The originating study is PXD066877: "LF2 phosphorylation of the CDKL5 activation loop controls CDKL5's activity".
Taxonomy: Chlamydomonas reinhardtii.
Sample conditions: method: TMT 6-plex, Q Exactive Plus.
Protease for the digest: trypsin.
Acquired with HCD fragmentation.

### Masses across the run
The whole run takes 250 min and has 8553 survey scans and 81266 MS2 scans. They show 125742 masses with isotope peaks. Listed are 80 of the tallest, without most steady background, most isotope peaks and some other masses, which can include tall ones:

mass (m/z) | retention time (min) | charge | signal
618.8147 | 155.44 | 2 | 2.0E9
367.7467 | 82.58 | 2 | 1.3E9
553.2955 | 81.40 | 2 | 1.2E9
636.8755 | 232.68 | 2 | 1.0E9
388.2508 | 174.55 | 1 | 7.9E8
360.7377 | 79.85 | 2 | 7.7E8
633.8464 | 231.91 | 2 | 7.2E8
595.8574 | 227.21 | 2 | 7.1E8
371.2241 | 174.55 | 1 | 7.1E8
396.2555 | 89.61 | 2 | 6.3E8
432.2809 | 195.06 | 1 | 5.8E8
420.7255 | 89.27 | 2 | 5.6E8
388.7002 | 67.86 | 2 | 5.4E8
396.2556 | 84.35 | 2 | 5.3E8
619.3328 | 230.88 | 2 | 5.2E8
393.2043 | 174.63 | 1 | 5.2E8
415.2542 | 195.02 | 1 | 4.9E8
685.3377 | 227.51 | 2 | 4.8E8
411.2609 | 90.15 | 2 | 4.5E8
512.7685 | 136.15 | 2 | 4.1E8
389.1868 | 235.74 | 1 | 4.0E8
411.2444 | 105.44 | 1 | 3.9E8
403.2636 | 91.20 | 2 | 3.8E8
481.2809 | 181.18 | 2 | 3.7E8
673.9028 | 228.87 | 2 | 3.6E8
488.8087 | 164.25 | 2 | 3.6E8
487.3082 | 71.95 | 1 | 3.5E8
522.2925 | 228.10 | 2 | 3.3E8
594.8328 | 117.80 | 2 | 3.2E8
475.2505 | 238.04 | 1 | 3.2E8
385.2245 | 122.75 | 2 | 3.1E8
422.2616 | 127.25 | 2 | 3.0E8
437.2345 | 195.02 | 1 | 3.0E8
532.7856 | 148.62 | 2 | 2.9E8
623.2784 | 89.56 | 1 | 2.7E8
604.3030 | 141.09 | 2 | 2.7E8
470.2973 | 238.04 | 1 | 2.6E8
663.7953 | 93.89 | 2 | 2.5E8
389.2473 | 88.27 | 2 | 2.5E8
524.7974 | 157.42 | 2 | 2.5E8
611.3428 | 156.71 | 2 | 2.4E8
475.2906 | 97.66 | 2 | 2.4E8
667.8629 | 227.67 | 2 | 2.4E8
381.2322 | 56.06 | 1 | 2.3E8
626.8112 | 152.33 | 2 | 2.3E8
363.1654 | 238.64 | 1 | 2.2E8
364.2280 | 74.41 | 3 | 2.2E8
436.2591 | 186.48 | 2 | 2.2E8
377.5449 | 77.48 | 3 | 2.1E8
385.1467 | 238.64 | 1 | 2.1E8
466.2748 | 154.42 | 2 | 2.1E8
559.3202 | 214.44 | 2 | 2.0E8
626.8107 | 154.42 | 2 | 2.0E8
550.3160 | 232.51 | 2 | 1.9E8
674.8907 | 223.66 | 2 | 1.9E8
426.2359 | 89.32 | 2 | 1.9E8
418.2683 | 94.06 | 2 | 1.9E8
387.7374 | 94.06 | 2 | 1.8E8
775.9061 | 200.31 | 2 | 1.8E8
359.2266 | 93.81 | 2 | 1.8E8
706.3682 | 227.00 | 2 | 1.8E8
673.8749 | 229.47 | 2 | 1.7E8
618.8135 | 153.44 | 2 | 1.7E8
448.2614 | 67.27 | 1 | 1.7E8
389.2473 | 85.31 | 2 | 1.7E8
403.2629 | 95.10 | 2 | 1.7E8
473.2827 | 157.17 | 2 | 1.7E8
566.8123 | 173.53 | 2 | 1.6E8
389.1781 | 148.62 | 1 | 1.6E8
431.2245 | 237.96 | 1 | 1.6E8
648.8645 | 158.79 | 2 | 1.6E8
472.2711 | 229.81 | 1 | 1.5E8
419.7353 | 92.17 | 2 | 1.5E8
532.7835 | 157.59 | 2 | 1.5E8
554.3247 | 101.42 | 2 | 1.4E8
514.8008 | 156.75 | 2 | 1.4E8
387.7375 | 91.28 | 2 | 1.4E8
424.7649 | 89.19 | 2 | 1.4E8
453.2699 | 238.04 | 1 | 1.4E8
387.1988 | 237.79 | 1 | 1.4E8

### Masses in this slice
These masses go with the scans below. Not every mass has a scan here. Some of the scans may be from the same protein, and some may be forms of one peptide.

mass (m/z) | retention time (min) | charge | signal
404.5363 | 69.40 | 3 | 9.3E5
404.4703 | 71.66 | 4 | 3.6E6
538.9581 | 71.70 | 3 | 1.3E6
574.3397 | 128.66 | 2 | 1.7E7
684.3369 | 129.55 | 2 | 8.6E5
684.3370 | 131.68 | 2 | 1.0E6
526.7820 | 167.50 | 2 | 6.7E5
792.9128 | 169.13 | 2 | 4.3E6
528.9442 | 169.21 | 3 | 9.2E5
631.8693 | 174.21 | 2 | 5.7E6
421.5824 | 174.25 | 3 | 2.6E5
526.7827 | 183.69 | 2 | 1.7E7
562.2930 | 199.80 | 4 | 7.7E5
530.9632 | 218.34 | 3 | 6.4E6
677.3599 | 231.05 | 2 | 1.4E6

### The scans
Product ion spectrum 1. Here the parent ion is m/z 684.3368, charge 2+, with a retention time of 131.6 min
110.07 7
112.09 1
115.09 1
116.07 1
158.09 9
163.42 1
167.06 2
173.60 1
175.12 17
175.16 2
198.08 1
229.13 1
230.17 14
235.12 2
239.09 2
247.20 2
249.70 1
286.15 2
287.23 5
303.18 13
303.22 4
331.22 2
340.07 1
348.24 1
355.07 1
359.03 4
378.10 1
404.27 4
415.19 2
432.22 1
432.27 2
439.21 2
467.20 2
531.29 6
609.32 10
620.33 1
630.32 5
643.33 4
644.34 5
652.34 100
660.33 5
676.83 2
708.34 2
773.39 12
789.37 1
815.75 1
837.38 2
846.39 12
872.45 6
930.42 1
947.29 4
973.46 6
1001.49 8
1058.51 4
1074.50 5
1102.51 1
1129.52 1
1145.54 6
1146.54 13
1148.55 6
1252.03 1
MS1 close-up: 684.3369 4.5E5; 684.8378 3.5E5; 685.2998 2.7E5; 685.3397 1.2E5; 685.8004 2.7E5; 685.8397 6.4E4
Interpreted peaks: y1 +R = 175.12, y3 +GA = 303.18, y4 +E = 432.22, y5 +V = 531.29, y6 +E = 660.33, y7 +E = 789.37, b1 +(tmt)-T = 331.22, b2 +T = 432.27, b4 +M(ox)E = 708.34, b5 +E = 837.38, y1-NH3 = 158.09, y2-NH3 = 229.13, y3-NH3 = 286.15, y4-NH3 = 415.19, y9-CH4SO = 973.46, b4-CH4SO = 644.34, b5-CH4SO = 773.39, b6-CH4SO = 872.45, b7-CH4SO = 1001.49, b8-CH4SO = 1058.51, a1 = 303.22, a2 = 404.27, p-CH4SO++ = 652.34, Imm-R-NH3 = 112.09, intact tag = 230.17
Ranked matches: {"(tmt)-TTM(ox)EEVEGAR": 0.99}

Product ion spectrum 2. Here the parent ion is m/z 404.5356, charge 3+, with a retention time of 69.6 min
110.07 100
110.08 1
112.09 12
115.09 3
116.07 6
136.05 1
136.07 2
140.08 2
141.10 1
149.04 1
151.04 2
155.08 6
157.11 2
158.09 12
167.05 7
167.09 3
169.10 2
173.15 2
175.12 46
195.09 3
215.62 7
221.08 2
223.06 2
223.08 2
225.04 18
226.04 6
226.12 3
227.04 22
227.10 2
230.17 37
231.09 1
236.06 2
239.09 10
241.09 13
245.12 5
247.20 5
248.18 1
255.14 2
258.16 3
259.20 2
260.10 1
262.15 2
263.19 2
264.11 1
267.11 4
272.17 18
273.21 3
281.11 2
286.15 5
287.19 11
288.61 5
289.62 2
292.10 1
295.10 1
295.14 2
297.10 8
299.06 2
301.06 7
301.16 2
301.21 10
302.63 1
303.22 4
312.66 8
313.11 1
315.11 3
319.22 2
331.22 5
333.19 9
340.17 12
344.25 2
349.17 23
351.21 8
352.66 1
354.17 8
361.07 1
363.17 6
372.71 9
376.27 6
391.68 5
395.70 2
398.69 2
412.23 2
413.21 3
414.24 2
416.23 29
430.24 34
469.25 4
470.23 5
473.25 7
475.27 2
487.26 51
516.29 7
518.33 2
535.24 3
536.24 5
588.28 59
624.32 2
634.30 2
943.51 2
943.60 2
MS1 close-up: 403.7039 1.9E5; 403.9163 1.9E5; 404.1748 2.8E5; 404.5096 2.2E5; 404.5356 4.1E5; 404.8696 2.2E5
Interpreted peaks: y1 +R = 175.12, y2 +S = 262.15, y3 +A = 333.19, y4 +P = 430.24, y4++ = 215.62, y5 +G = 487.26, y6 +H = 624.32, y6++ = 312.66, y8++ +GD = 398.69, b1 +(tmt)-A = 301.21, b2 +N(deam) = 416.23, b3 +G = 473.25, b4 +D = 588.28, b5++ +H = 363.17, b6++ +G = 391.68, y1-H2O = 157.11, y1-NH3 = 158.09, y2-NH3 = 245.12, y4-H2O = 412.23, y4-NH3 = 413.21, y5-H2O = 469.25, y5-NH3 = 470.23, b5-H2O++ = 354.17, a1 = 273.21, internal PA-CO = 141.10, internal GP = 155.08, internal HG-CO = 167.09, internal PA = 169.10, internal HG = 195.09, internal GPA = 226.12, Imm-H = 110.07, Imm-R-NH3 = 112.09, intact tag = 230.17
Ranked matches: {"(tmt)-AN(deam)GDHGPASR": 0.99}

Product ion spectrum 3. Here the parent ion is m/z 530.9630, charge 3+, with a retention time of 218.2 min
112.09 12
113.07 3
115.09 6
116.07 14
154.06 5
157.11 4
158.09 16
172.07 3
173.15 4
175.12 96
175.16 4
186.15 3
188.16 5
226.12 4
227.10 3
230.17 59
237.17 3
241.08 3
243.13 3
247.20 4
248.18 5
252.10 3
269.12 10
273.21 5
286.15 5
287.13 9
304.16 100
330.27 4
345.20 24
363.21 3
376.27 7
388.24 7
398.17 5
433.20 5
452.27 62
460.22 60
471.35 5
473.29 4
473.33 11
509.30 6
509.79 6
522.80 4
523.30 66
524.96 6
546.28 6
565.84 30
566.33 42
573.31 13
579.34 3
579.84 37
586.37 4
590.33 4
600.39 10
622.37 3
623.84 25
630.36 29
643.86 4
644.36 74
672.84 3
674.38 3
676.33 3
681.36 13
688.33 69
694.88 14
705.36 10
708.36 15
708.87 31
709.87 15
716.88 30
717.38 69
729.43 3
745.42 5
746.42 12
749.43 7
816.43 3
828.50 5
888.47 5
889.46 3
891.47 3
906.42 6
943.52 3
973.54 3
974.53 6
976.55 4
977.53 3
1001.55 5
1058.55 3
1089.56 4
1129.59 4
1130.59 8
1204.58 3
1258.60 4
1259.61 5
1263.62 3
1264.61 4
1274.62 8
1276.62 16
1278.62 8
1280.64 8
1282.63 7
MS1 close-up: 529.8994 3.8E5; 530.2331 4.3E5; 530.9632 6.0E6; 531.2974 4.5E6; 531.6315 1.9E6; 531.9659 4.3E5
Interpreted peaks: y1 +R = 175.12, y2 +E = 304.16, y3 +E = 433.20, y4 +L = 546.28, y5++ +K(tmt) = 452.27, y6++ +D = 509.79, y7++ +L = 566.33, y8++ +D = 623.84, b1 +(tmt)-D = 345.20, b2 +D = 460.22, b3 +L = 573.31, b4 +D = 688.33, b5++ +K(tmt) = 523.30, b6++ +L = 579.84, b7++ +E = 644.36, y1-H2O = 157.11, y1-NH3 = 158.09, y2-H2O = 286.15, y2-NH3 = 287.13, y6-NH3 = 1001.55, p-H2O+++ = 524.96, internal LE = 243.13, internal K(tmt)L = 471.35, internal DK(tmt) = 473.29, internal LDK(tmt) = 586.37, internal K(tmt)LE = 600.39, internal K(tmt)LEE = 729.43, Imm-R-NH3 = 112.09, intact tag = 230.17
Ranked matches: {"(tmt)-DDLDK(tmt)LEER": 0.99}

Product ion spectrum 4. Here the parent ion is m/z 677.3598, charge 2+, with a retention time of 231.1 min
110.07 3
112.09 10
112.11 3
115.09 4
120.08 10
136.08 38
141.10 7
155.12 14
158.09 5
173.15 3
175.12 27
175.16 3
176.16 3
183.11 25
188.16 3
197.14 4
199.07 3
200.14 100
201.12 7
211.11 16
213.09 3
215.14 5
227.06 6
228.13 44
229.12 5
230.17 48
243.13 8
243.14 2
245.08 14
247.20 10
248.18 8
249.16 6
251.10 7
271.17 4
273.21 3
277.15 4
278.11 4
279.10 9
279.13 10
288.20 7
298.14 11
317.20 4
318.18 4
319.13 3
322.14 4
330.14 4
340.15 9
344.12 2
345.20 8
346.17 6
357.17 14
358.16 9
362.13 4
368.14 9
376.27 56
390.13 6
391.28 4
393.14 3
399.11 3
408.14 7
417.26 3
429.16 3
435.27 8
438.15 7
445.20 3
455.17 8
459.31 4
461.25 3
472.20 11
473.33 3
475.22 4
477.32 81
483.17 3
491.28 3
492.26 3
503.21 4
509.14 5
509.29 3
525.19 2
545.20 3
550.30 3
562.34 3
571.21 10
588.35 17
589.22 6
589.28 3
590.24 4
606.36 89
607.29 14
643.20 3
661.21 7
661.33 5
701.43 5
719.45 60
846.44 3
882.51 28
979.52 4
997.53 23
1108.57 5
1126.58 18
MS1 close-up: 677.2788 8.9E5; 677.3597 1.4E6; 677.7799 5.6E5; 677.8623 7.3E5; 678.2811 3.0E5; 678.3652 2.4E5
Interpreted peaks: y1 +K(tmt) = 376.27, y2 +T = 477.32, y3 +E = 606.36, y4 +L = 719.45, y5 +Y = 882.51, y6 +D = 997.53, y7 +E = 1126.58, b2 +NL = 228.13, b3 +E = 357.17, b4 +D = 472.20, y2-H2O = 459.31, y3-H2O = 588.35, y4-H2O = 701.43, y6-H2O = 979.52, y7-H2O = 1108.57, b2-NH3 = 211.11, b3-NH3 = 340.15, b4-NH3 = 455.17, a2 = 200.14, internal LE-CO = 215.14, internal ED-H2O = 227.06, internal LE = 243.13, internal ED = 245.08, internal YL-CO = 249.16, internal DY-CO = 251.10, internal YL = 277.15, internal DY = 279.10, internal LED = 358.16, internal EDY-H2O = 390.13, internal EDY = 408.14, Imm-Y = 136.08, intact tag = 230.17
Ranked matches: {"NLEDYLETK(tmt)": 0.99}

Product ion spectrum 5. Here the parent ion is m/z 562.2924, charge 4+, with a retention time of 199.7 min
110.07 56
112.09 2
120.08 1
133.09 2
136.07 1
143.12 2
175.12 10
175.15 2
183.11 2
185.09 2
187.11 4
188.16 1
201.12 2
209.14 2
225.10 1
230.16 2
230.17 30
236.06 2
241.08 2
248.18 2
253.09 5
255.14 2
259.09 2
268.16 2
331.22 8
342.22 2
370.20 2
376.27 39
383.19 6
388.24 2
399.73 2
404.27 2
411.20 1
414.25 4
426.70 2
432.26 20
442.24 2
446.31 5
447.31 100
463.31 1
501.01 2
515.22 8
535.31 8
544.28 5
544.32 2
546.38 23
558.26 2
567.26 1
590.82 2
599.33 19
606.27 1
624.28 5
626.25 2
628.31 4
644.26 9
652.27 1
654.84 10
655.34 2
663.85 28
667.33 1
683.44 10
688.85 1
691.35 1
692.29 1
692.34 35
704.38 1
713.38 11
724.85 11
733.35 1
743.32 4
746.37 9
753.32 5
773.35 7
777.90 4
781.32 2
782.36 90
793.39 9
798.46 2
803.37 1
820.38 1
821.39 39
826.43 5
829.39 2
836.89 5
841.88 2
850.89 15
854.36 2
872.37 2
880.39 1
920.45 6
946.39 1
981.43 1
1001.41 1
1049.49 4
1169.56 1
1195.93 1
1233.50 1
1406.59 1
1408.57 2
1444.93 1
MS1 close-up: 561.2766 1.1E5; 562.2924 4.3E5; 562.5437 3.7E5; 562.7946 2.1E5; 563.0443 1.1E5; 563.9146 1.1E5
Interpreted peaks: y1 +K(tmt) = 376.27, y2 +A = 447.31, y3 +V = 546.38, y4 +H = 683.44, y4++ = 342.22, y5 +D = 798.46, y5++ = 399.73, y9++ = 599.33, y10++ +E = 663.85, y11++ +V = 713.38, y12++ +E = 777.90, b1 +(tmt)-T = 331.22, b2 +T = 432.26, b4 +ME = 692.34, b5 +E = 821.39, b6 +V = 920.45, b7 +E = 1049.49, b10++ +GAR = 667.33, b11++ +D = 724.85, b12++ +D = 782.36, b13++ +H = 850.89, y9-NH3++ = 590.82, y10-H2O++ = 654.84, y10-NH3++ = 655.34, y11-H2O++ = 704.38, b2-H2O = 414.25, b5-H2O = 803.37, b12-H2O++ = 773.35, b13-H2O++ = 841.88, a2 = 404.27, a5 = 793.39, internal DH-CO = 225.10, internal EE-H2O = 241.08, internal DH = 253.09, internal EE = 259.09, Imm-H = 110.07, Imm-R-NH3 = 112.09, intact tag = 230.17
Ranked matches: {"(tmt)-TTMEEVEGARDDHVAK(tmt)": 0.99}

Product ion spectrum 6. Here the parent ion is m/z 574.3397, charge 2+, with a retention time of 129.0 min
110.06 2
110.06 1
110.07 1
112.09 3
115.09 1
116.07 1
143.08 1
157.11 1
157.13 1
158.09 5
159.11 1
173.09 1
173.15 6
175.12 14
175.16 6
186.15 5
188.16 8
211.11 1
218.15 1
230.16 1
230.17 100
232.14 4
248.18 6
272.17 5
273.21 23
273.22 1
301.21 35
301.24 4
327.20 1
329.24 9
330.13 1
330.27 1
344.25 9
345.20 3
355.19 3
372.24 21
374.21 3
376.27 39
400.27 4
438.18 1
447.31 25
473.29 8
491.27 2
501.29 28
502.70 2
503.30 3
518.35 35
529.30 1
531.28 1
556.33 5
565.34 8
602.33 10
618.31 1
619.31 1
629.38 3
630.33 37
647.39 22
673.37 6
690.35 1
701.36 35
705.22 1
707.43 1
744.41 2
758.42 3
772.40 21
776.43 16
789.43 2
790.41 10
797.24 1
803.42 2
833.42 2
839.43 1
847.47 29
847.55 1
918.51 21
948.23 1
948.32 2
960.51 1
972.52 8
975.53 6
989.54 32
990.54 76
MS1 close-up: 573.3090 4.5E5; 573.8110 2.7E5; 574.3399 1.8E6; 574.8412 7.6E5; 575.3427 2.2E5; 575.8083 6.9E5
Interpreted peaks: y1 +K(tmt) = 376.27, y2 +A = 447.31, y3 +A = 518.35, y4 +E = 647.39, y5 +E = 776.43, y6 +A = 847.47, b1 +(tmt)-A = 301.21, b2 +A = 372.24, b3 +E = 501.29, b4 +E = 630.33, b5 +A = 701.36, b6 +A = 772.40, y4-H2O = 629.38, y5-H2O = 758.42, a1 = 273.21, a2 = 344.25, a3 = 473.29, a4 = 602.33, a5 = 673.37, a6 = 744.41, p-H2O++ = 565.34, internal AA-CO = 115.09, internal AA = 143.08, internal AEE = 330.13, intact tag = 230.17
Ranked matches: {"(tmt)-AAEEAAK(tmt)": 0.99}

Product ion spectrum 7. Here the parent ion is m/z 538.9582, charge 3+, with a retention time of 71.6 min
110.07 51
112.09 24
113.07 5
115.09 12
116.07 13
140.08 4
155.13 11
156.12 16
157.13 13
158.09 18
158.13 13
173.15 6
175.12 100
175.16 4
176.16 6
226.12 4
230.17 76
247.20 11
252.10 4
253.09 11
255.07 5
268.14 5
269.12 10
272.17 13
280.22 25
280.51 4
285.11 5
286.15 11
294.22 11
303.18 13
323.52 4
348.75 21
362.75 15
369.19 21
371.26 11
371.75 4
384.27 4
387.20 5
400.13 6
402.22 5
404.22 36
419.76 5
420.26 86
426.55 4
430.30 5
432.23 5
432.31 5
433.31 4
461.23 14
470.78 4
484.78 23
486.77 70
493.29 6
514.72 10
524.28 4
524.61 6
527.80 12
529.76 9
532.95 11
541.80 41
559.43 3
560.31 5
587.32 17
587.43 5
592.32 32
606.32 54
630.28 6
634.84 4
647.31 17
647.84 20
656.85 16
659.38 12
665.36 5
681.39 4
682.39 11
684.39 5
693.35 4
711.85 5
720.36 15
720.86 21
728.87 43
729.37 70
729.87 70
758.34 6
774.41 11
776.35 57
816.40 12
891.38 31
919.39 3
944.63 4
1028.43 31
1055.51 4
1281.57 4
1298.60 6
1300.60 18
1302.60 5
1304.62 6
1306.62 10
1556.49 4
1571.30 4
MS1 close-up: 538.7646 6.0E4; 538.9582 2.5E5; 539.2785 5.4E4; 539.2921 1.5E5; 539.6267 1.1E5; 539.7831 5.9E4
Interpreted peaks: y1 +R = 175.12, y2 +Q = 303.18, y3 +T = 404.22, y5 +NE = 647.31, y6 +E = 776.35, y7 +D = 891.38, y8 +H = 1028.43, y8++ = 514.72, b1 +(tmt)-K(tmt) = 587.43, b1++ = 294.22, b2++ +H = 362.75, b3++ +D = 420.26, b4++ +E = 484.78, b5++ +N = 541.80, b6++ +E = 606.32, b7++ +T = 656.85, y1-NH3 = 158.09, y2-NH3 = 286.15, y3-NH3 = 387.20, y5-NH3 = 630.28, y6-H2O = 758.34, b7-H2O++ = 647.84, a1 = 559.43, p-H2O+++ = 532.95, internal HD = 253.09, Imm-H = 110.07, Imm-R-NH3 = 112.09, intact tag = 230.17
Ranked matches: {"(tmt)-K(tmt)HDENETQR": 0.99}

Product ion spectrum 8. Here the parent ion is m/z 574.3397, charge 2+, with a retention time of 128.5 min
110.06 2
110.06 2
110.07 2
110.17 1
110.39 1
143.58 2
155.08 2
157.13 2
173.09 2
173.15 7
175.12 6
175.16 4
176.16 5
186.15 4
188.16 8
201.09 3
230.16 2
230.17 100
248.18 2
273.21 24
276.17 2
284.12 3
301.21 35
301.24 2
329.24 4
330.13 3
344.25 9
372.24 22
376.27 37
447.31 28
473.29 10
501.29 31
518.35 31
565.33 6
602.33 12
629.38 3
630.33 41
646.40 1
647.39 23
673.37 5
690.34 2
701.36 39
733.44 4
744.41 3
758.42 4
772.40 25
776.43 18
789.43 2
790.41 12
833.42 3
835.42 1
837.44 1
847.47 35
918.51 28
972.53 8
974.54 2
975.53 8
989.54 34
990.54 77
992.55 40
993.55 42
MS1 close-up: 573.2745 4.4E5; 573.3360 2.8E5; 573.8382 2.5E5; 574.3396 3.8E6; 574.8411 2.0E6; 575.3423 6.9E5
The same precursor as scan 6. The peaks in common include that scan's b5, b6, y1, y2, y3, y4, y5 and y6.
Interpreted peaks: y1 +K(tmt) = 376.27, y2 +A = 447.31, y3 +A = 518.35, y4 +E = 647.39, y5 +E = 776.43, y6 +A = 847.47, b1 +(tmt)-A = 301.21, b2 +A = 372.24, b3 +E = 501.29, b4 +E = 630.33, b5 +A = 701.36, b6 +A = 772.40, y4-H2O = 629.38, y5-H2O = 758.42, a1 = 273.21, a2 = 344.25, a3 = 473.29, a4 = 602.33, a5 = 673.37, a6 = 744.41, p-H2O++ = 565.33, internal AE-CO = 173.09, internal AE = 201.09, internal AEE = 330.13, intact tag = 230.17
Ranked matches: {"(tmt)-AAEEAAK(tmt)": 0.99}

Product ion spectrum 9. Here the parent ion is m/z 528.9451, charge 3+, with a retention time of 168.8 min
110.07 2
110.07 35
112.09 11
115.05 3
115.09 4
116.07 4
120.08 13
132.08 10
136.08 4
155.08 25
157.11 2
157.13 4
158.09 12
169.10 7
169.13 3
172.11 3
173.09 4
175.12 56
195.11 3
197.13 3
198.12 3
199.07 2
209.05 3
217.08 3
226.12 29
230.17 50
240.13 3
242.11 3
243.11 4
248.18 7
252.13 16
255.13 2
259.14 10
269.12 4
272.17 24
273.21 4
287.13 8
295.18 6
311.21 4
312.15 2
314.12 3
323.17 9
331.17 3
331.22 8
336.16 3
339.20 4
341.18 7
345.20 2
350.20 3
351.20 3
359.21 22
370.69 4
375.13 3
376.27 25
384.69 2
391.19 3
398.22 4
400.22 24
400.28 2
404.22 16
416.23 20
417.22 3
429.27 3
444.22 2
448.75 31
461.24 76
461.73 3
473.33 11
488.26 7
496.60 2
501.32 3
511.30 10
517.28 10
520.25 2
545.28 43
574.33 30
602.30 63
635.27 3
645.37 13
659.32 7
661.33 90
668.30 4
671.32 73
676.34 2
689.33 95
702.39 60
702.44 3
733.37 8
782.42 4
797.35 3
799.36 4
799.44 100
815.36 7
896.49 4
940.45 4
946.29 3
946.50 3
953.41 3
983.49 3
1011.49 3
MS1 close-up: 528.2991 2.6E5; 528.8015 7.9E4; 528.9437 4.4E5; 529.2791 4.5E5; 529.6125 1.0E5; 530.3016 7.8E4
Interpreted peaks: y1 +R = 175.12, y4 +GAT = 404.22, y5 +G = 461.24, y6 +L = 574.33, y7 +A = 645.37, y8 +G = 702.39, y9 +P = 799.44, y9++ = 400.22, y10 +P = 896.49, y10++ = 448.75, b1 +(tmt)-E = 359.21, b2 +G = 416.23, b3 +E = 545.28, b4 +G = 602.30, b5 +S = 689.33, b8 +PPG = 940.45, b9 +A = 1011.49, y1-H2O = 157.11, y1-NH3 = 158.09, y2-NH3 = 259.14, y5-NH3 = 444.22, y9-NH3 = 782.42, b2-H2O = 398.22, b5-H2O = 671.32, a1 = 331.22, a3 = 517.28, a5 = 661.33, a9 = 983.49, internal GG = 115.05, internal PG = 155.08, internal AT = 173.09, internal PP = 195.11, internal PGA = 226.12, internal GSP = 242.11, internal PPG = 252.13, internal GGAT = 287.13, internal PPGA = 323.17, internal PGAL = 339.20, Imm-R-NH3 = 112.09, intact tag = 230.17
Ranked matches: {"(tmt)-EGEGSPPGALGGATR": 0.99}

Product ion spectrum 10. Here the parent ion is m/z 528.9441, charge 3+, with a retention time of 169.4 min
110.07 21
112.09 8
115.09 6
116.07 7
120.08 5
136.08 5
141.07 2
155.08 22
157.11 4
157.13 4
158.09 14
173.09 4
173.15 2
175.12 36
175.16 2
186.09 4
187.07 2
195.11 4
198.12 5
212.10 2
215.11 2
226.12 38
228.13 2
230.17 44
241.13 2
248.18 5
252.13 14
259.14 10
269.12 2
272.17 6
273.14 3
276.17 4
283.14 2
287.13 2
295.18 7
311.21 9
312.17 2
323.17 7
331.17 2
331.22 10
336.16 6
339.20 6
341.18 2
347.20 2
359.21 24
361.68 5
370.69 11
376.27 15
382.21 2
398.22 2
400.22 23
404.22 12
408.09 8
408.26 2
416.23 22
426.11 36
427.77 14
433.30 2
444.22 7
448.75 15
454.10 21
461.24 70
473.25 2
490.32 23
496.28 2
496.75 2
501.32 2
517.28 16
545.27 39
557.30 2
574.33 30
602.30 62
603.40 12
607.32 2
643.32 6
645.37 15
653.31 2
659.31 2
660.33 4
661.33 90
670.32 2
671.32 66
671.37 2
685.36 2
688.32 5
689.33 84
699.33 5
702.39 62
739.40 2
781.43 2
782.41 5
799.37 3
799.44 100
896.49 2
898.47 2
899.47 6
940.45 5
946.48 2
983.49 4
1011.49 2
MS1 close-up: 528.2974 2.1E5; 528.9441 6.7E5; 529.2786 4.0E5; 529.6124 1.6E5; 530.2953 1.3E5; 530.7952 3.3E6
Same precursor as scan 9. Shared peaks include that scan's y5, y6, y7, y8, y9, y9++, y10 and y10++.
Interpreted peaks: y1 +R = 175.12, y2 +T = 276.17, y3 +A = 347.20, y4 +G = 404.22, y5 +G = 461.24, y6 +L = 574.33, y7 +A = 645.37, y8 +G = 702.39, y9 +P = 799.44, y9++ = 400.22, y10 +P = 896.49, y10++ = 448.75, b1 +(tmt)-E = 359.21, b2 +G = 416.23, b3 +E = 545.27, b4 +G = 602.30, b5 +S = 689.33, b8 +PPG = 940.45, b9 +A = 1011.49, y1-H2O = 157.11, y1-NH3 = 158.09, y2-NH3 = 259.14, y5-NH3 = 444.22, y6-NH3 = 557.30, y8-NH3 = 685.36, y9-H2O = 781.43, y9-NH3 = 782.41, b2-H2O = 398.22, b5-H2O = 671.32, a1 = 331.22, a3 = 517.28, a5 = 661.33, a9 = 983.49, internal PG = 155.08, internal AT = 173.09, internal GGA = 186.09, internal GE = 187.07, internal PP = 195.11, internal PGA = 226.12, internal LGG = 228.13, internal PPG = 252.13, internal GGAT = 287.13, internal PPGA = 323.17, internal PGAL = 339.20, Imm-R-NH3 = 112.09, intact tag = 230.17
Ranked matches: {"(tmt)-EGEGSPPGALGGATR": 0.99}

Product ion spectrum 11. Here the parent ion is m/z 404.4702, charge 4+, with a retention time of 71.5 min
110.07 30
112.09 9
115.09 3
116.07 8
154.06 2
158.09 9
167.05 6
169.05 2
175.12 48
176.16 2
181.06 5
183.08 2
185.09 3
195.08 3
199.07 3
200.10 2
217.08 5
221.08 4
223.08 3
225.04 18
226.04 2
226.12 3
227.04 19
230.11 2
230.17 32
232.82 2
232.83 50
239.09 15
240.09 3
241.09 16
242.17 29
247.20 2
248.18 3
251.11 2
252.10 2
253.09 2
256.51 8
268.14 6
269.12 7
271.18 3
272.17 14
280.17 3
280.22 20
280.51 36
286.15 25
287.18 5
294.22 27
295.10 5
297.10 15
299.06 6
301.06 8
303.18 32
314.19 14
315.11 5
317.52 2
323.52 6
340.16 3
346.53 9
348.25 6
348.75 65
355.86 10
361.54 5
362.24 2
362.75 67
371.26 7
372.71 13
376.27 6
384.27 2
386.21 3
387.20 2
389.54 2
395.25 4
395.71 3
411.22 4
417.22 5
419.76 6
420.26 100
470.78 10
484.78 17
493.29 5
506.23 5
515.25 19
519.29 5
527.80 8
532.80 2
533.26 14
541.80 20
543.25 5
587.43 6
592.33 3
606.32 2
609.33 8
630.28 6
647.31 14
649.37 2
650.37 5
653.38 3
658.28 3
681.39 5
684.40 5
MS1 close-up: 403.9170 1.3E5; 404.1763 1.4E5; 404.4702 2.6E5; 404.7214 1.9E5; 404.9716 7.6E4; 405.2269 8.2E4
The same neutral mass as scan 7, at another charge and at about the same time. The peaks in common include scan 7's b2++, b3++, b4++, b5++, b6++, y1, y2 and y5.
Interpreted peaks: y1 +R = 175.12, y2 +Q = 303.18, y4 +ET = 533.26, y5 +N = 647.31, b1 +(tmt)-K(tmt) = 587.43, b1++ = 294.22, b2++ +H = 362.75, b2+++ = 242.17, b3++ +D = 420.26, b3+++ = 280.51, b4++ +E = 484.78, b4+++ = 323.52, b5++ +N = 541.80, b5+++ = 361.54, b6++ +E = 606.32, y1-NH3 = 158.09, y2-NH3 = 286.15, y3-H2O = 386.21, y3-NH3 = 387.20, y4-H2O = 515.25, y5-NH3 = 630.28, b5-H2O++ = 532.80, internal TQ = 230.11, internal HD = 253.09, Imm-H = 110.07, Imm-R-NH3 = 112.09, intact tag = 230.17
Ranked matches: {"(tmt)-K(tmt)HDENETQR": 0.99}

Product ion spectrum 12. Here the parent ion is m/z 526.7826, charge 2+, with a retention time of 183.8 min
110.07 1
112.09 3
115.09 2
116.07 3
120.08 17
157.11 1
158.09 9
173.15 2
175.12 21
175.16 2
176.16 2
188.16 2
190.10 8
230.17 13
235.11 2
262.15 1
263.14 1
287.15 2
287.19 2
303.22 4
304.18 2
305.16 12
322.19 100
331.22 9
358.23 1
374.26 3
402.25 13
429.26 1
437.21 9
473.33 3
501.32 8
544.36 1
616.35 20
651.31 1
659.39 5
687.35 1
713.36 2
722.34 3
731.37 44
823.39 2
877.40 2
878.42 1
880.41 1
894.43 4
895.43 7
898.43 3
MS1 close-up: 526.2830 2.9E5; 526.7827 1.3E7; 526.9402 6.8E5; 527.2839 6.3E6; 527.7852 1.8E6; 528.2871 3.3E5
Interpreted peaks: y1 +R = 175.12, y2 +F = 322.19, y3 +D = 437.21, y5 +VD = 651.31, y6 +A = 722.34, b1 +(tmt)-T = 331.22, b2 +A = 402.25, b3 +V = 501.32, b4 +D = 616.35, b5 +D = 731.37, y1-H2O = 157.11, y1-NH3 = 158.09, y2-H2O = 304.18, y2-NH3 = 305.16, b5-H2O = 713.36, a1 = 303.22, a2 = 374.26, a3 = 473.33, Imm-R-NH3 = 112.09, Imm-F = 120.08, intact tag = 230.17
Ranked matches: {"(tmt)-TAVDDFR": 0.99}

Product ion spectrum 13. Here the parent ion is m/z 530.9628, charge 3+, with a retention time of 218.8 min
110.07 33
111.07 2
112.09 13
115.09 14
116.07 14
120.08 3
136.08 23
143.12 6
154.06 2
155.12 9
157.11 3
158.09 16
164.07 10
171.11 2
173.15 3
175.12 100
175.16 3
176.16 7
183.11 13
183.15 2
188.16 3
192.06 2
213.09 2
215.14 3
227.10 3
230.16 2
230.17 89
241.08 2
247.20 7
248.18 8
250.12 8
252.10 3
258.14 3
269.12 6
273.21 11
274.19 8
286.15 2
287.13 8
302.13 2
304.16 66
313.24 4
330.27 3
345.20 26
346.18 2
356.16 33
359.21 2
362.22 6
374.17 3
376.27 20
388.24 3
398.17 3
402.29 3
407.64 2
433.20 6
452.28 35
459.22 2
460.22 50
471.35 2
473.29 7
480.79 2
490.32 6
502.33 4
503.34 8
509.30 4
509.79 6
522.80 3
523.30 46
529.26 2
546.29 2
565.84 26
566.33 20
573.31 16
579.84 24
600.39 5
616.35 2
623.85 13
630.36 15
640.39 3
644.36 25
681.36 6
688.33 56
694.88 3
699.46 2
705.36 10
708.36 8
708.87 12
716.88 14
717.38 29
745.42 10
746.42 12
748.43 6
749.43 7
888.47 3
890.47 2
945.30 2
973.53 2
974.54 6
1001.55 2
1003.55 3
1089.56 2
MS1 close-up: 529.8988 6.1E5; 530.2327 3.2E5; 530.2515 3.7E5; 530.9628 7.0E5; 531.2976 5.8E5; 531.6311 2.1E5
The same precursor as scan 3. Recurring here: scan 3's y1, y2, y3, y4, y5++, y6++, y7++ and y8++.
Interpreted peaks: y1 +R = 175.12, y2 +E = 304.16, y3 +E = 433.20, y4 +L = 546.29, y5++ +K(tmt) = 452.28, y6++ +D = 509.79, y7++ +L = 566.33, y8++ +D = 623.85, b1 +(tmt)-D = 345.20, b2 +D = 460.22, b3 +L = 573.31, b4 +D = 688.33, b5++ +K(tmt) = 523.30, b6++ +L = 579.84, b7++ +E = 644.36, y1-H2O = 157.11, y1-NH3 = 158.09, y2-H2O = 286.15, y2-NH3 = 287.13, y4-NH3 = 529.26, y6-NH3 = 1001.55, internal K(tmt)L = 471.35, internal DK(tmt) = 473.29, internal K(tmt)LE = 600.39, internal LDK(tmt)L = 699.46, Imm-R-NH3 = 112.09, intact tag = 230.17
Ranked matches: {"(tmt)-DDLDK(tmt)LEER": 0.99}

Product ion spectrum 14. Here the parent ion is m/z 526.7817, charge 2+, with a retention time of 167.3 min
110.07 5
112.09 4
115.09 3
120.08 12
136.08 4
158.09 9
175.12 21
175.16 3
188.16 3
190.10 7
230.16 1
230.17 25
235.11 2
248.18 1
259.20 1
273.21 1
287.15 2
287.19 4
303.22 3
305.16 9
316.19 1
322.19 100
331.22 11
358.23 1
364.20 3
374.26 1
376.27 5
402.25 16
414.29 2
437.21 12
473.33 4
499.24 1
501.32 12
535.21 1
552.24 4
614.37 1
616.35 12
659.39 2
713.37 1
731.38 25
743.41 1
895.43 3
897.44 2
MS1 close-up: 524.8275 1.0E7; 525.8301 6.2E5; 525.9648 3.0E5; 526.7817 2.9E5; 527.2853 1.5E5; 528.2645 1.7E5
The same precursor as scan 12, but 16 min earlier. Shared peaks include scan 12's b1, b2, b3, b4, b5, y1, y2 and y3.
Interpreted peaks: y1 +R = 175.12, y2 +F = 322.19, y3 +D = 437.21, y4 +D = 552.24, b1 +(tmt)-T = 331.22, b2 +A = 402.25, b3 +V = 501.32, b4 +D = 616.35, b5 +D = 731.38, y1-NH3 = 158.09, y2-NH3 = 305.16, y4-NH3 = 535.21, b5-H2O = 713.37, a1 = 303.22, a2 = 374.26, a3 = 473.33, Imm-R-NH3 = 112.09, Imm-F = 120.08, intact tag = 230.17
Ranked matches: {"(tmt)-TAVDDFR": 0.98}

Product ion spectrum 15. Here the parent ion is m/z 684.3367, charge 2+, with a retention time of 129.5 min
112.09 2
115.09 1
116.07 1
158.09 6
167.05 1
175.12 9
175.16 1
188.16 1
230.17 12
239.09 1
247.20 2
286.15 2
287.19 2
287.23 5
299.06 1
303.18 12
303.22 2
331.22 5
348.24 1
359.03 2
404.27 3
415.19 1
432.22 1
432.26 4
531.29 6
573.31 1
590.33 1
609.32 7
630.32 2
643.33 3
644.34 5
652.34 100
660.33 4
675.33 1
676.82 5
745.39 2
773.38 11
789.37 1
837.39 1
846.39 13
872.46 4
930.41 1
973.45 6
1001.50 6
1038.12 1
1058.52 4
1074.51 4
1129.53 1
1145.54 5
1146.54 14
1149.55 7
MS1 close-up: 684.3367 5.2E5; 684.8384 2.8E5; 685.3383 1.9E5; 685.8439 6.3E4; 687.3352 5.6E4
Same precursor as scan 1, but 2 min earlier. Recurring here: scan 1's b2, b5, y1, y3, y4, y5, y6 and y7.
Interpreted peaks: y1 +R = 175.12, y3 +GA = 303.18, y4 +E = 432.22, y5 +V = 531.29, y6 +E = 660.33, y7 +E = 789.37, b1 +(tmt)-T = 331.22, b2 +T = 432.26, b5 +M(ox)EE = 837.39, y1-NH3 = 158.09, y3-NH3 = 286.15, y4-NH3 = 415.19, y9-CH4SO = 973.45, b4-CH4SO = 644.34, b5-CH4SO = 773.38, b6-CH4SO = 872.46, b7-CH4SO = 1001.50, b8-CH4SO = 1058.52, a1 = 303.22, a2 = 404.27, p-CH4SO++ = 652.34, p-H2O++ = 675.33, Imm-R-NH3 = 112.09, intact tag = 230.17
Ranked matches: {"(tmt)-TTM(ox)EEVEGAR": 0.99}

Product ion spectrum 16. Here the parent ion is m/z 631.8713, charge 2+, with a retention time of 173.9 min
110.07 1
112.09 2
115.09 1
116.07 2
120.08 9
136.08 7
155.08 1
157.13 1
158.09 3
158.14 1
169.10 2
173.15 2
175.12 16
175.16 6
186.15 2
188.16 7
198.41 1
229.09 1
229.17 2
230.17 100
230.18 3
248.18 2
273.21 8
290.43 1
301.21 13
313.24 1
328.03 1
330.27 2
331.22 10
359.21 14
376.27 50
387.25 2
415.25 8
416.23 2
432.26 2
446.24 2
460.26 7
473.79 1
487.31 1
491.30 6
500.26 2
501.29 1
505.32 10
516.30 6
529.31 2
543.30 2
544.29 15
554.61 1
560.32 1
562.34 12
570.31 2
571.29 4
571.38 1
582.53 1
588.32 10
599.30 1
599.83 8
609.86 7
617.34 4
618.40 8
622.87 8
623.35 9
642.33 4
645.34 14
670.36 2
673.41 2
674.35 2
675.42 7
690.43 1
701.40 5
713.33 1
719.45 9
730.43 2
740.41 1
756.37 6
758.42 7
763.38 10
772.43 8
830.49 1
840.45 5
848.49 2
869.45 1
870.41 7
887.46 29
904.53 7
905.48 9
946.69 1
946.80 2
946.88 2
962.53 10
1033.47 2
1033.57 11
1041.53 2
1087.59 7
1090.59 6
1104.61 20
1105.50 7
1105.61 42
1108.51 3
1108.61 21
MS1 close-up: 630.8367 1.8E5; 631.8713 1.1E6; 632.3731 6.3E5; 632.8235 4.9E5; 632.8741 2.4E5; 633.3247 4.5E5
Interpreted peaks: y1 +K(tmt) = 376.27, y2 +E = 505.32, y3 +L = 618.40, y4 +T = 719.45, y5 +E = 848.49, y6 +N = 962.53, b1 +(tmt)-A = 301.21, b2 +N = 415.25, b3 +E = 544.29, b4 +T = 645.34, b5 +L = 758.42, b6 +E = 887.46, y2-H2O = 487.31, y5-NH3++ = 416.23, b5-H2O = 740.41, b6-H2O = 869.45, a1 = 273.21, a2 = 387.25, a3 = 516.30, a4 = 617.34, a5 = 730.43, p-H2O++ = 622.87, p-NH3++ = 623.35, intact tag = 230.17
Ranked matches: {"(tmt)-ANETLEK(tmt)": 0.85}

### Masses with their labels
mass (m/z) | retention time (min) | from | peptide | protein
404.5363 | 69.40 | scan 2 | (tmt)-AN(deam)GDHGPASR | AAA+ ATPase domain-containing protein (A0A2K3CYE9)
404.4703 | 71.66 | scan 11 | (tmt)-K(tmt)HDENETQR | AAA+ ATPase domain-containing protein (A0A2K3CYE9)
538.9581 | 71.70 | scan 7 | (tmt)-K(tmt)HDENETQR | AAA+ ATPase domain-containing protein (A0A2K3CYE9)
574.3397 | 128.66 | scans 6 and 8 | (tmt)-AAEEAAK(tmt) | AAA+ ATPase domain-containing protein (A0A2K3CYE9)
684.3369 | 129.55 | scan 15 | (tmt)-TTM(ox)EEVEGAR | AAA+ ATPase domain-containing protein (A0A2K3CYE9)
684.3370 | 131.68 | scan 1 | (tmt)-TTM(ox)EEVEGAR | AAA+ ATPase domain-containing protein (A0A2K3CYE9)
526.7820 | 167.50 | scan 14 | (tmt)-TAVDDFR | AAA+ ATPase domain-containing protein (A0A2K3CYE9)
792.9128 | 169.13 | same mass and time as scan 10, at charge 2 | (tmt)-EGEGSPPGALGGATR | AAA+ ATPase domain-containing protein (A0A2K3CYE9)
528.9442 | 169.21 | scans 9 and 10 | (tmt)-EGEGSPPGALGGATR | AAA+ ATPase domain-containing protein (A0A2K3CYE9)
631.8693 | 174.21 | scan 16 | (tmt)-ANETLEK(tmt) | AAA+ ATPase domain-containing protein (A0A2K3CYE9)
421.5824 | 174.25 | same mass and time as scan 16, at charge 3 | (tmt)-ANETLEK(tmt) | AAA+ ATPase domain-containing protein (A0A2K3CYE9)
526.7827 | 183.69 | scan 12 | (tmt)-TAVDDFR | AAA+ ATPase domain-containing protein (A0A2K3CYE9)
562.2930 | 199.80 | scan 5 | (tmt)-TTMEEVEGARDDHVAK(tmt) | AAA+ ATPase domain-containing protein (A0A2K3CYE9)
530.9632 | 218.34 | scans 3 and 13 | (tmt)-DDLDK(tmt)LEER | AAA+ ATPase domain-containing protein (A0A2K3CYE9)
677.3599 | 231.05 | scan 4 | NLEDYLETK(tmt) | AAA+ ATPase domain-containing protein (A0A2K3CYE9)

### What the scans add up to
- Scans 1, 2, 3, 4, 5, 6, 7, 8, 9, 10, 11, 12, 13, 14, 15 and 16: 10 peptides of AAA+ ATPase domain-containing protein (CHLRE_14g627576v5, A0A2K3CYE9). These scans cover residues 116-140, 345-353, 360-368, 466-472, 851-866, 1011-1017, 1229-1235 and 1239-1247 of its 4191 residues.